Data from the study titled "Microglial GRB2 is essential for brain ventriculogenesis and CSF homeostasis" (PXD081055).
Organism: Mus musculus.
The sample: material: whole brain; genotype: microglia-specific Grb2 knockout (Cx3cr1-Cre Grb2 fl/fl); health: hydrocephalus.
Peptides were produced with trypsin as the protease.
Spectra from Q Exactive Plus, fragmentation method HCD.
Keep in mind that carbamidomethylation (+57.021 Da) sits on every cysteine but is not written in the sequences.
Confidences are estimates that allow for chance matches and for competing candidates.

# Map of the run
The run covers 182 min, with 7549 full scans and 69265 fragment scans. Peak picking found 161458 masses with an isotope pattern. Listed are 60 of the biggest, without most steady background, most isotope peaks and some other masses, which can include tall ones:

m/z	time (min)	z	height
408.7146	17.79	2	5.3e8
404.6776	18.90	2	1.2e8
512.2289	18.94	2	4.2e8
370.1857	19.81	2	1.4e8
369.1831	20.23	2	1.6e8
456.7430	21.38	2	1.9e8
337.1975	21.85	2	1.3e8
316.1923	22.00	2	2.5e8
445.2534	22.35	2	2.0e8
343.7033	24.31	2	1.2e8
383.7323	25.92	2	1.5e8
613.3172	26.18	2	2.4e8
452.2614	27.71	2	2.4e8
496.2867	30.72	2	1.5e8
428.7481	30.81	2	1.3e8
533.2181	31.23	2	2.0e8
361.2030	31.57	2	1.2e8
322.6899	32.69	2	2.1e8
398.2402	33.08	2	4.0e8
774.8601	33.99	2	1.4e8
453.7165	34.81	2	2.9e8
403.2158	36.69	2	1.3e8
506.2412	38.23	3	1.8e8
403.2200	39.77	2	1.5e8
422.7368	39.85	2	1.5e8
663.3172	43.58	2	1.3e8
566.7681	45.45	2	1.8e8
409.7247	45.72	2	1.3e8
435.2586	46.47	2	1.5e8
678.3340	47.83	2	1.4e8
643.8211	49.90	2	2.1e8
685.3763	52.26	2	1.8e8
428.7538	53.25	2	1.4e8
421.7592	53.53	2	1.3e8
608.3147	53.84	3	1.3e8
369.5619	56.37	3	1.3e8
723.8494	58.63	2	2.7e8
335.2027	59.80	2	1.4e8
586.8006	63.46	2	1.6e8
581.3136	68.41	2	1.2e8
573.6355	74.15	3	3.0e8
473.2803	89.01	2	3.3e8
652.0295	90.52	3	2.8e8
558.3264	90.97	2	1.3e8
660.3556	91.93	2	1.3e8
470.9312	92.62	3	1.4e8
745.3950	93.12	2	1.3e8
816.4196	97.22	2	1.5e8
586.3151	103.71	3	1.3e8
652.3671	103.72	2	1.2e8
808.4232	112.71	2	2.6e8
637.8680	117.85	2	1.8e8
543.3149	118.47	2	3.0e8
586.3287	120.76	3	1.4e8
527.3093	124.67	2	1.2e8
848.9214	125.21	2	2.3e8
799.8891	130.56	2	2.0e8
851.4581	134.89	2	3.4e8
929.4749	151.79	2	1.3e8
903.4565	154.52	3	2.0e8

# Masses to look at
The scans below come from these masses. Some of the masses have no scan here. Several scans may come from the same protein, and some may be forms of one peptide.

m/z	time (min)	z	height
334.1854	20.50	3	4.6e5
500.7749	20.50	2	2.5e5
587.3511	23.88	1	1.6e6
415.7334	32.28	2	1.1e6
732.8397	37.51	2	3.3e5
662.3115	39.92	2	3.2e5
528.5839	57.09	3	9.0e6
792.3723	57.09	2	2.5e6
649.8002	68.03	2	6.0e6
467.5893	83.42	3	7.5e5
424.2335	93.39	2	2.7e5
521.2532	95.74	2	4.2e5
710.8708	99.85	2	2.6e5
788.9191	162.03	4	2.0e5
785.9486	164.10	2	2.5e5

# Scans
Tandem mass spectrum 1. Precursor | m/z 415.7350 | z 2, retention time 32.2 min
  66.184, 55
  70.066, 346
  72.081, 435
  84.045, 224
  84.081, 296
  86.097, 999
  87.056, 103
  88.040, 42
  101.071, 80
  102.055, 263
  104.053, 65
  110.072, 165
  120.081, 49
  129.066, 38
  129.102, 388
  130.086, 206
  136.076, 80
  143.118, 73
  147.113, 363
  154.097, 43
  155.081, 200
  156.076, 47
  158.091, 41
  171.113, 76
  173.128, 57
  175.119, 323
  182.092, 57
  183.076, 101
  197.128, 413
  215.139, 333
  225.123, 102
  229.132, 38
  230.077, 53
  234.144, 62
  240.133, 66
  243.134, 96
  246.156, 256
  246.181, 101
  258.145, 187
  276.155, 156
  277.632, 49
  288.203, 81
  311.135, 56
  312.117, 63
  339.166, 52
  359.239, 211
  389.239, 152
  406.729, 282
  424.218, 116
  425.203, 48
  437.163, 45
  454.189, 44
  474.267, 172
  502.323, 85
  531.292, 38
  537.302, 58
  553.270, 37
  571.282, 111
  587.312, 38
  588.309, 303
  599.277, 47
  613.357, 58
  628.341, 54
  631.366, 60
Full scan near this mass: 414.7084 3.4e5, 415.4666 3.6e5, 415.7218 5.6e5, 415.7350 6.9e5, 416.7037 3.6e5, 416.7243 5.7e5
Annotation: 147.113 is y1 +K, 276.155 is y2 +E, 389.239 is y3 +L, 502.323 is y4 +L, 631.366 is y5 +E, 129.102 is y1-H2O, 130.086 is y1-NH3, 258.145 is y2-H2O, 613.357 is y5-H2O, 182.092 is b2-H2O, 183.076 is b2-NH3, 311.135 is b3-H2O, 312.117 is b3-NH3, 424.218 is b4-H2O, 425.203 is b4-NH3, 537.302 is b5-H2O, 101.071 is a1, 406.729 is p-H2O++, 84.045 is immonium E-H2O, 84.081 is immonium K-NH3, 86.097 is immonium L/I, 102.055 is immonium E
Possible identities:
* QAELLEK (prob. 0.99)
From: SRSF protein kinase 2 (Srpk2, O54781) (or a close relative)

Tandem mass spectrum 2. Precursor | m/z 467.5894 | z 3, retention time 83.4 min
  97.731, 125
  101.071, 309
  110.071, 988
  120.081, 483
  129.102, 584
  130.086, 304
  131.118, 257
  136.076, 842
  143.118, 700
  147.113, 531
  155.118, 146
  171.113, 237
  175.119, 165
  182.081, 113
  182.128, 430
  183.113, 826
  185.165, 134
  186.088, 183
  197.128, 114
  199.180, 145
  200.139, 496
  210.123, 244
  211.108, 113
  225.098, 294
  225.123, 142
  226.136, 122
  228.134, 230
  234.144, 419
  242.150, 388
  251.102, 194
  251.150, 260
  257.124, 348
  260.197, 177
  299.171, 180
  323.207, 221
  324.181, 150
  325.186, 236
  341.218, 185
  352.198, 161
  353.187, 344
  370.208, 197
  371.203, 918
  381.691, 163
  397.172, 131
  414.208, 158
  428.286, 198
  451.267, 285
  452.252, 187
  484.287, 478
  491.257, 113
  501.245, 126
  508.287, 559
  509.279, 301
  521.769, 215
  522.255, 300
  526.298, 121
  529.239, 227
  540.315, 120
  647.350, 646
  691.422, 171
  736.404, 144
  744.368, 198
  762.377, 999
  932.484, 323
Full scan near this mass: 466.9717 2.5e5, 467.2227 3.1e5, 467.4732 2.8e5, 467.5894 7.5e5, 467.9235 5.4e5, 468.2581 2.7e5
Annotation: 147.113 is y1 +K, 234.144 is y2 +S, 371.203 is y3 +H, 484.287 is y4 +L, 647.350 is y5 +Y, 324.181 is y5++, 762.377 is y6 +D, 381.691 is y6++, 932.484 is y8 +GL, 228.134 is b2 +QV, 341.218 is b3 +L, 526.298 is b5 +QG, 129.102 is y1-H2O, 130.086 is y1-NH3, 744.368 is y6-H2O, 521.769 is y9-H2O++, 522.255 is y9-NH3++, 210.123 is b2-H2O, 211.108 is b2-NH3, 323.207 is b3-H2O, 451.267 is b4-H2O, 452.252 is b4-NH3, 508.287 is b5-H2O, 736.404 is b7-H2O, 101.071 is a1, 200.139 is a2, 143.118 is int. GL-CO, 171.113 is int. GL, 186.088 is int. QG, 225.098 is int. HS, 242.150 is int. LQ, 251.150 is int. LH, 299.171 is int. LQG, 501.245 is int. YLHS, 529.239 is int. DYLH, 110.071 is immonium H, 136.076 is immonium Y
Possible identities:
* QVLQGLDYLHSK (prob. 0.99)
From: SRSF protein kinase 2 (Srpk2, O54781)

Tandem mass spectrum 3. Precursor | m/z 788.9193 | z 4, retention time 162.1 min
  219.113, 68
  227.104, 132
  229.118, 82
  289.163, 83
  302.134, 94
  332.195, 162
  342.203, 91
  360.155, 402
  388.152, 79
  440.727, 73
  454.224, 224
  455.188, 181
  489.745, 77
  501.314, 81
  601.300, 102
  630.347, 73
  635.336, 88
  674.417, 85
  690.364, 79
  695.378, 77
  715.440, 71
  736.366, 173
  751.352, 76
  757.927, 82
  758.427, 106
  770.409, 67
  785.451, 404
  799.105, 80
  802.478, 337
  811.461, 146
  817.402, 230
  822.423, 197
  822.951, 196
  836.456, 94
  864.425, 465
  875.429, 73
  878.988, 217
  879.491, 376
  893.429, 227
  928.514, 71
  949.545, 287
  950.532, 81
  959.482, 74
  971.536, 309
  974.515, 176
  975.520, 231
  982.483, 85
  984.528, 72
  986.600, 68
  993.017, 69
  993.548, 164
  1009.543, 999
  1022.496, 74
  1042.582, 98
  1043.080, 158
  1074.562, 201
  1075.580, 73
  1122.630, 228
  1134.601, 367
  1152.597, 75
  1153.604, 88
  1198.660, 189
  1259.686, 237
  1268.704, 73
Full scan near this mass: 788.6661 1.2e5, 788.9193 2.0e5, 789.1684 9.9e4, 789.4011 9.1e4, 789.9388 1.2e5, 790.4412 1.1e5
Annotation: -
Possible identities: no peptide assigned

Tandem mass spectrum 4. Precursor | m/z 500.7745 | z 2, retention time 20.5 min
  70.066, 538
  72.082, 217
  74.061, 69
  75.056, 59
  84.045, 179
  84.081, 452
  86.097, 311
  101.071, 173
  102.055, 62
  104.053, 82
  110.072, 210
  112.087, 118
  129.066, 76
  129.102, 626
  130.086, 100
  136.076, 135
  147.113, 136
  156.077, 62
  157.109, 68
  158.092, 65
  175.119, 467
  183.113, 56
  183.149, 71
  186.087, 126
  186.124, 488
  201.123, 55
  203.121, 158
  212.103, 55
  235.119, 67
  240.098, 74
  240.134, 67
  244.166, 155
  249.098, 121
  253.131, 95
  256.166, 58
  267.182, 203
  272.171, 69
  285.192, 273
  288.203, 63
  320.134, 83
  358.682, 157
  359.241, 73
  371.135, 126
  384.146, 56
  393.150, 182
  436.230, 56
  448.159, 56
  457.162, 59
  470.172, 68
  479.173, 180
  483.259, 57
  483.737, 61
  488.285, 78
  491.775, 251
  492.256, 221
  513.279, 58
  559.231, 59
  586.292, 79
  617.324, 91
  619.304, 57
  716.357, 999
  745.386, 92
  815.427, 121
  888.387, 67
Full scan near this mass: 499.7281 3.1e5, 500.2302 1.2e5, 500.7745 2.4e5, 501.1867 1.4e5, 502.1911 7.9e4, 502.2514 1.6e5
Annotation: 175.119 is y1 +R, 619.304 is y5, 716.357 is y6 +P, 358.682 is y6++, 815.427 is y7 +V, 186.124 is b2 +GK, 285.192 is b3 +V, 157.109 is y1-H2O, 158.092 is y1-NH3, 267.182 is b3-H2O, 183.113 is b4-NH3++, 70.066 is immonium P, 72.082 is immonium V, 84.045 is immonium E-H2O, 84.081 is immonium K-NH3, 102.055 is immonium E, 112.087 is immonium R-NH3
Possible identities:
* GKVPEESVR (prob. 0.99)
From: Protein deacetylase HDAC6 (Hdac6, Q9Z2V5)

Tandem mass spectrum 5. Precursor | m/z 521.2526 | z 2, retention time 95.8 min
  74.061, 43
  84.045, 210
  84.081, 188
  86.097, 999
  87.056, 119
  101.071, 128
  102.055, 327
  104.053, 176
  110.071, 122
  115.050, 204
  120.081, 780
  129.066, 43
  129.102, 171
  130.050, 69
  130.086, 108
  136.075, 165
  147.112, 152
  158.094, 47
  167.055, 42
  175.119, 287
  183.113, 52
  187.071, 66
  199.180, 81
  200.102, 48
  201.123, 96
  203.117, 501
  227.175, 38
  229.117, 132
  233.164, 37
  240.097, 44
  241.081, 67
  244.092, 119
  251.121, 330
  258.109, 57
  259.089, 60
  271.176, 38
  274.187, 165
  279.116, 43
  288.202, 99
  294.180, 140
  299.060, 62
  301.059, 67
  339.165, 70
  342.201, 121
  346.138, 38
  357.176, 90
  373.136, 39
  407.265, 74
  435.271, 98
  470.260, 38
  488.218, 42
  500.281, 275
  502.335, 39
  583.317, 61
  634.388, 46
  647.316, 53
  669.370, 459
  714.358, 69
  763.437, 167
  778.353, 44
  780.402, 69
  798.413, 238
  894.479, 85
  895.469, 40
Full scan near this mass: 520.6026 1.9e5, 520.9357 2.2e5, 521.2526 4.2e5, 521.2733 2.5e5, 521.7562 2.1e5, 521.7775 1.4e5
Annotation: 175.119 is y1 +R, 288.202 is y2 +L, 435.271 is y3 +F, 669.370 is y5 +FS, 798.413 is y6 +E, 115.050 is b2 +GG, 244.092 is b3 +E, 373.136 is b4 +E, 158.094 is y1-NH3, 271.176 is y2-NH3, 780.402 is y6-H2O, 87.056 is a2, 187.071 is int. GE, 241.081 is int. EE-H2O, 259.089 is int. EE, 84.045 is immonium E-H2O, 86.097 is immonium L/I, 102.055 is immonium E, 120.081 is immonium F
Possible identities:
* GGEEFSFLR (prob. 0.99)
From: Neuroserpin (Serpini1, O35684)

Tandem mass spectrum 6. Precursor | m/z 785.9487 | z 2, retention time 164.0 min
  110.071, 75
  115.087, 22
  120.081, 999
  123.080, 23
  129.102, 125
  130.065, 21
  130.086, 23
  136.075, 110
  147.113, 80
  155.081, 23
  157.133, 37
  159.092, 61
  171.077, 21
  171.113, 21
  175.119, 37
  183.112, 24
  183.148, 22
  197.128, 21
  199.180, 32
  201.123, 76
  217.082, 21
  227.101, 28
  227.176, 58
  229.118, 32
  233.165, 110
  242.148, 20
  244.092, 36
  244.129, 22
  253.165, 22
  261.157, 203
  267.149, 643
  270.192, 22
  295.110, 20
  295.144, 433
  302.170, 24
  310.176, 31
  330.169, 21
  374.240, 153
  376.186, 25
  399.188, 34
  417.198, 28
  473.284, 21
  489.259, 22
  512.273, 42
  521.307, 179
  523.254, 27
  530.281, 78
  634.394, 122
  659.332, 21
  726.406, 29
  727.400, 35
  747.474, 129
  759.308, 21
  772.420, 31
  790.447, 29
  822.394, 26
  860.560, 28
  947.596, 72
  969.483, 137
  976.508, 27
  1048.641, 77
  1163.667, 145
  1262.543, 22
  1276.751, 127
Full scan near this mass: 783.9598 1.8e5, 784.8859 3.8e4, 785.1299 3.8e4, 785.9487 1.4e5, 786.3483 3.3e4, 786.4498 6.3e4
Annotation: 147.113 is y1 +K, 261.157 is y2 +N, 374.240 is y3 +L, 521.307 is y4 +F, 634.394 is y5 +L, 747.474 is y6 +I, 860.560 is y7 +I, 947.596 is y8 +S, 1048.641 is y9 +T, 1163.667 is y10 +D, 1276.751 is y11 +I, 295.144 is b2 +FF, 523.254 is b4 +ID, 129.102 is y1-H2O, 130.086 is y1-NH3, 244.129 is y2-NH3, 267.149 is a2, 183.112 is int. SI-H2O, 199.180 is int. II-CO, 201.123 is int. SI, 217.082 is int. DT, 227.176 is int. II, 229.118 is int. ID, 302.170 is int. TSI, 330.169 is int. IDT, 376.186 is int. FID, 417.198 is int. IDTS, 120.081 is immonium F
Possible identities:
* FFIDTSIILFLNK (prob. 0.99)
From: Guanine nucleotide-binding protein G(o) subunit alpha (Gnao1, P18872)

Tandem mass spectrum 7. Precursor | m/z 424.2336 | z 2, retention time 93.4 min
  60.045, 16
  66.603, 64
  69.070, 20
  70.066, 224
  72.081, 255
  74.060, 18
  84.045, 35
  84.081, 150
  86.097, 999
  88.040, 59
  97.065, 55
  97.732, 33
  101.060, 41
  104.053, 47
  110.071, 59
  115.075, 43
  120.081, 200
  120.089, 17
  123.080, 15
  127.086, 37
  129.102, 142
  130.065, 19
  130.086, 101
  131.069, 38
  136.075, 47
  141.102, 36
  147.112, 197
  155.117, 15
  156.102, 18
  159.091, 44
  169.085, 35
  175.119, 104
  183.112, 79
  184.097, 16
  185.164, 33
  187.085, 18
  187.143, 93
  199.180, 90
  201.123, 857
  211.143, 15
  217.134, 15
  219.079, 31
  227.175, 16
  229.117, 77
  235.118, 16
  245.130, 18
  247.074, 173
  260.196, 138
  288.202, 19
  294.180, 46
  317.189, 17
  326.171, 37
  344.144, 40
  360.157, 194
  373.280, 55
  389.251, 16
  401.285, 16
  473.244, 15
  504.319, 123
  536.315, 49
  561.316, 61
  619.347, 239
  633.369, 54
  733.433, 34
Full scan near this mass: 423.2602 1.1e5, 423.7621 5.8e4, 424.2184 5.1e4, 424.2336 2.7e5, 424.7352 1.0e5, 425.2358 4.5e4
Annotation: 147.112 is y1 +K, 260.196 is y2 +I, 373.280 is y3 +L, 504.319 is y4 +M, 619.347 is y5 +D, 229.117 is b2 +DL, 344.144 is b3 +D, 129.102 is y1-H2O, 130.086 is y1-NH3, 88.040 is a1, 201.123 is a2, 199.180 is int. LI-CO, 219.079 is int. DM-CO, 227.175 is int. LI, 245.130 is int. ML, 247.074 is int. DM, 360.157 is int. LDM, 473.244 is int. LDML, 84.081 is immonium K-NH3, 86.097 is immonium L/I, 104.053 is immonium M
Possible identities:
* DLDMLIK (prob. 0.98)
From: Nucleobindin-2 (Nucb2, P81117)

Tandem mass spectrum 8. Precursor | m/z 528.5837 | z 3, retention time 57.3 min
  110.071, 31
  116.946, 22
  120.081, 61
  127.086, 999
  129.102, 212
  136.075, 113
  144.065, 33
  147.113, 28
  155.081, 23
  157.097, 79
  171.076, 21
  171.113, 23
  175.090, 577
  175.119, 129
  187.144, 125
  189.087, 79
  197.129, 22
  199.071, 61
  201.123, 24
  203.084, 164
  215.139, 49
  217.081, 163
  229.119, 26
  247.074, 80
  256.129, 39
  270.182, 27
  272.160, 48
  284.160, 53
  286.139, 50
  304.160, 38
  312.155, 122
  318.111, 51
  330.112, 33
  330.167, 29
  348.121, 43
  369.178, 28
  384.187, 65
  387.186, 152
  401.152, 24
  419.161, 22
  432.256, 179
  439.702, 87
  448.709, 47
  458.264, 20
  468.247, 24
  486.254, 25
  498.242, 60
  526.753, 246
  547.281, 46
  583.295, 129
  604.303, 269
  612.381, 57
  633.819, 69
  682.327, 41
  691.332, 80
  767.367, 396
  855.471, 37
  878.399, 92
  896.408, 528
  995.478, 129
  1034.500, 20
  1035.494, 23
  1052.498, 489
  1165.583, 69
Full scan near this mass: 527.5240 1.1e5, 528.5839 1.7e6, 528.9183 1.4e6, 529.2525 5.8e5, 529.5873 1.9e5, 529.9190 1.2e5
Annotation: 175.119 is y1 +R, 304.160 is y2 +E, 432.256 is y3 +K, 547.281 is y4 +D, 604.303 is y5 +G, 767.367 is y6 +Y, 384.187 is y6++, 896.408 is y7 +E, 448.709 is y7++, 995.478 is y8 +V, 498.242 is y8++, 1052.498 is y9 +G, 526.753 is y9++, 1165.583 is y10 +L, 583.295 is y10++, 633.819 is y11++ +T, 691.332 is y12++ +D, 203.084 is b2 +AM, 318.111 is b3 +D, 419.161 is b4 +T, 878.399 is y7-H2O, 439.702 is y7-H2O++, 682.327 is y12-H2O++, 401.152 is b4-H2O, 175.090 is a2, 129.102 is int. GV-CO, 157.097 is int. GV, 171.113 is int. LG, 187.144 is int. TL-CO, 189.087 is int. DT-CO, 197.129 is int. TL-H2O, 199.071 is int. DT-H2O, 201.123 is int. VE-CO, 215.139 is int. TL, 217.081 is int. DT, 229.119 is int. VE, 247.074 is int. MD, 270.182 is int. LGV, 272.160 is int. TLG, 286.139 is int. GVE, 312.155 is int. DTL-H2O, 330.112 is int. MDT-H2O, 330.167 is int. DTL, 348.121 is int. MDT, 387.186 is int. DTLG, 136.075 is immonium Y
Possible identities:
* AMDTLGVEYGDKER (prob. 0.99)
From: Guanine nucleotide-binding protein G(o) subunit alpha (Gnao1, P18872)

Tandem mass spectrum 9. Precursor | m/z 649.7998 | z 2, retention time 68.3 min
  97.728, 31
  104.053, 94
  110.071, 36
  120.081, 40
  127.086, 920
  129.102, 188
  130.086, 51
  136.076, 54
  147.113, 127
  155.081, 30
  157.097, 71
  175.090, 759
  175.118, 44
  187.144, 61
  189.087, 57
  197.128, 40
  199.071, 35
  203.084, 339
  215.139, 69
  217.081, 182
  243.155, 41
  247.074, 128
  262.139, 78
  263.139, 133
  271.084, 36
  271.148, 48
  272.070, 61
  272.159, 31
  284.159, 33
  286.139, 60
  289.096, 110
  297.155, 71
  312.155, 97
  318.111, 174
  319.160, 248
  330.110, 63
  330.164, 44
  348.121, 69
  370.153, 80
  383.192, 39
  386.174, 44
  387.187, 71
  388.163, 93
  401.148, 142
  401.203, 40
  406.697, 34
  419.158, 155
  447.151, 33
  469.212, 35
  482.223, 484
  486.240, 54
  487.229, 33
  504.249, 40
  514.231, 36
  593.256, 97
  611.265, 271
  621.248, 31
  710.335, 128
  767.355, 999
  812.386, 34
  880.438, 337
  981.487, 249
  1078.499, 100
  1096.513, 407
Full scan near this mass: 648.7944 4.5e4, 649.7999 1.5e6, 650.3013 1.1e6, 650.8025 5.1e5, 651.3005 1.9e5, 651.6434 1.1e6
Compared with scan 8, this peptide measures about 285.14 Da lighter. Recurring here: that scan's b2, b3 and b4. Shifted by that mass: that scan's y3 to 147.113 (y1 here), y4 to 262.139 (y2 here), y5 to 319.160 (y3 here), y6 to 482.223 (y4 here), y7 to 611.265 (y5 here).
Annotation: 147.113 is y1 +K, 262.139 is y2 +D, 319.160 is y3 +G, 482.223 is y4 +Y, 611.265 is y5 +E, 710.335 is y6 +V, 767.355 is y7 +G, 880.438 is y8 +L, 981.487 is y9 +T, 1096.513 is y10 +D, 203.084 is b2 +AM, 318.111 is b3 +D, 419.158 is b4 +T, 129.102 is y1-H2O, 130.086 is y1-NH3, 593.256 is y5-H2O, 1078.499 is y10-H2O, 401.148 is b4-H2O, 514.231 is b5-H2O, 175.090 is a2, 157.097 is int. GV, 187.144 is int. TL-CO, 189.087 is int. DT-CO, 197.128 is int. TL-H2O, 199.071 is int. DT-H2O, 215.139 is int. TL, 217.081 is int. DT, 247.074 is int. MD, 272.159 is int. TLG, 286.139 is int. GVE, 312.155 is int. DTL-H2O, 330.110 is int. MDT-H2O, 330.164 is int. DTL, 348.121 is int. MDT, 387.187 is int. DTLG, 104.053 is immonium M, 136.076 is immonium Y
Possible identities:
* AMDTLGVEYGDK (prob. 0.99)
From: Guanine nucleotide-binding protein G(o) subunit alpha (Gnao1, P18872)

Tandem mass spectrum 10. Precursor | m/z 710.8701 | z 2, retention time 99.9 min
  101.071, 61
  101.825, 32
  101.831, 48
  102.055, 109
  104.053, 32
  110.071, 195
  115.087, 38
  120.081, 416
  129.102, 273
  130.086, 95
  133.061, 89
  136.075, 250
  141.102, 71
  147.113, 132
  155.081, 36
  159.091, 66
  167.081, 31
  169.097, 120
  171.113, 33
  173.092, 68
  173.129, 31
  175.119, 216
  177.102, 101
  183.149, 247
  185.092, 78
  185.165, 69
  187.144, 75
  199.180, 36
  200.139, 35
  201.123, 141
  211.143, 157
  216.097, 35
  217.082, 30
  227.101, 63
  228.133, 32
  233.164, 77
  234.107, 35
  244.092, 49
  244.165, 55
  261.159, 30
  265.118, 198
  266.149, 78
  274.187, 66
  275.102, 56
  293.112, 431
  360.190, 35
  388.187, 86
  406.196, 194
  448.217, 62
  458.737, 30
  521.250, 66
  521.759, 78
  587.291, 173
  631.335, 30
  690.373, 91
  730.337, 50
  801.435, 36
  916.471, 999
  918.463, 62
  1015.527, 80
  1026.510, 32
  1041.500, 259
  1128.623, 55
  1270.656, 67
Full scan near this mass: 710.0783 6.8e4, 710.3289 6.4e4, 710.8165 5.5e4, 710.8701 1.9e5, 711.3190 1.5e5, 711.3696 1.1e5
Annotation: 175.119 is y1 +R, 274.187 is y2 +V, 690.373 is y6, 916.471 is y8 +PE, 458.737 is y8++, 1128.623 is y10 +LV, 293.112 is b2 +EY, 406.196 is b3 +L, 275.102 is b2-H2O, 388.187 is b3-H2O, 102.055 is a1, 265.118 is a2, 173.129 is int. LS-CO, 201.123 is int. LS, 217.082 is int. SE, 227.101 is int. PE, 136.075 is immonium Y
Possible identities:
* EYLVPELSSEVR (prob. 0.99)
From: Glutamyl-tRNA(Gln) amidotransferase subunit A, mitochondrial (Qrsl1, Q9CZN8)

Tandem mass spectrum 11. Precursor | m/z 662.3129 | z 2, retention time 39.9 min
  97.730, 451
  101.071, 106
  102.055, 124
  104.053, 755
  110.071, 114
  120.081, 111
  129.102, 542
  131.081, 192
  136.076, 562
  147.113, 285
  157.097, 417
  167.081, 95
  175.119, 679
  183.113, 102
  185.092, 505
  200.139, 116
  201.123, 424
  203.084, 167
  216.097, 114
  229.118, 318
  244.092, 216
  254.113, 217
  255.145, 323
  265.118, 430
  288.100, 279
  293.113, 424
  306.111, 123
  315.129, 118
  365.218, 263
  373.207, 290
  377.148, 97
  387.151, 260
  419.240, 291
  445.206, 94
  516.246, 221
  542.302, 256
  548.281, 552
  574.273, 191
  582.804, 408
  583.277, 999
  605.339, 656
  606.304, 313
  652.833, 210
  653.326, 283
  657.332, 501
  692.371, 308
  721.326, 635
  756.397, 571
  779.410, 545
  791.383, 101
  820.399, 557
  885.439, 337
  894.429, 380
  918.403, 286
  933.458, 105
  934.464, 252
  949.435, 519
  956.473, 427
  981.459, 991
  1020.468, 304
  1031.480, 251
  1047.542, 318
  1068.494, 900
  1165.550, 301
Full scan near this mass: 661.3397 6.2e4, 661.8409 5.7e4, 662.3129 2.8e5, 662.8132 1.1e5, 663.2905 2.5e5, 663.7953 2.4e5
Annotation: 175.119 is y1 +R, 605.339 is y5, 692.371 is y6 +S, 779.410 is y7 +S, 894.429 is y8 +D, 981.459 is y9 +S, 1068.494 is y10 +S, 1165.550 is y11 +P, 583.277 is y11++, 574.273 is y11-H2O++, 131.081 is a2, 387.151 is int. PSSD, 120.081 is immonium F
Possible identities:
* SAPSSDSSPSFVR (prob. 0.99)
From: Sterile alpha motif domain-containing protein 14 (Samd14, Q8K070)

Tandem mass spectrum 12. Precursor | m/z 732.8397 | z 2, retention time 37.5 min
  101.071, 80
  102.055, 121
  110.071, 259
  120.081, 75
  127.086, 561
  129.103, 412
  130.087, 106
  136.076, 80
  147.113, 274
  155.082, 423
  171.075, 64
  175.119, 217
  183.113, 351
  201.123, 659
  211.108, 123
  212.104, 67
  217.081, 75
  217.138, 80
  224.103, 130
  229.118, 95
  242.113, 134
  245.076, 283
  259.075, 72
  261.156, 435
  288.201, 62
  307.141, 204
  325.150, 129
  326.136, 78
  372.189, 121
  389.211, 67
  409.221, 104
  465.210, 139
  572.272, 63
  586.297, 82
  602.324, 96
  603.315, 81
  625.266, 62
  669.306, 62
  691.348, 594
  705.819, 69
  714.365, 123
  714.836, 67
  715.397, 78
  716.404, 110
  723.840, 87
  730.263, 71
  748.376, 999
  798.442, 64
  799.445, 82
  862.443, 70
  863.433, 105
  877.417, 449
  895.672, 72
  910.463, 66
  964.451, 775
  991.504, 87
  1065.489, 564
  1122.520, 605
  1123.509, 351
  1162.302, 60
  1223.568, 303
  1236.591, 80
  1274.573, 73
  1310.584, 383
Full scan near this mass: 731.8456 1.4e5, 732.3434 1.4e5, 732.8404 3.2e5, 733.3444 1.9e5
Annotation: 175.119 is y1 +R, 409.221 is y3 +FS, 691.348 is y7, 748.376 is y8 +G, 877.417 is y9 +E, 964.451 is y10 +S, 1065.489 is y11 +T, 1122.520 is y12 +G, 1223.568 is y13 +T, 155.082 is b2 +GP, 242.113 is b3 +S, 224.103 is b3-H2O, 325.150 is b4-H2O, 127.086 is a2, 723.840 is p-H2O++, 212.104 is int. GPG, 217.081 is int. SE, 102.055 is immonium E, 120.081 is immonium F
Possible identities:
* GPSTGTSEGPGGAFSR (prob. 0.99)
From: WASH complex subunit 1 (Washc1, Q8VDD8)

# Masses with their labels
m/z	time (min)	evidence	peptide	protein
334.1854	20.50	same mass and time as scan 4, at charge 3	GKVPEESVR	Hdac6
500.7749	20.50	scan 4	GKVPEESVR	Hdac6
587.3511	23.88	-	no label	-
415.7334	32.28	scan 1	QAELLEK	Srpk2 (or a close relative)
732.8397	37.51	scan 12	GPSTGTSEGPGGAFSR	Washc1
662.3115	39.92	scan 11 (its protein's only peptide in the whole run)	SAPSSDSSPSFVR	Samd14 (rests on one peptide)
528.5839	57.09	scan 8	AMDTLGVEYGDKER	Gnao1
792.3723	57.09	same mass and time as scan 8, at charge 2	AMDTLGVEYGDKER	Gnao1
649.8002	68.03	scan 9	AMDTLGVEYGDK	Gnao1
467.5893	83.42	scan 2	QVLQGLDYLHSK	Srpk2
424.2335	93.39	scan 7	DLDMLIK	Nucb2
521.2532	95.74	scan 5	GGEEFSFLR	Serpini1
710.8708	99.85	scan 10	EYLVPELSSEVR	Qrsl1
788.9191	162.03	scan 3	no label	-
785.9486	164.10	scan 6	FFIDTSIILFLNK	Gnao1

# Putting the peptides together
- Scans 1 and 2: 2 peptides of SRSF protein kinase 2 (Srpk2, O54781). These scans cover residues 194-205 and 277-283 of its 681 residues. 1 of the peptides could also come from a close relative.
- Scans 6, 8 and 9: 3 peptides of Guanine nucleotide-binding protein G(o) subunit alpha (Gnao1, P18872). These scans cover residues 87-100 and 259-271 of its 354 residues.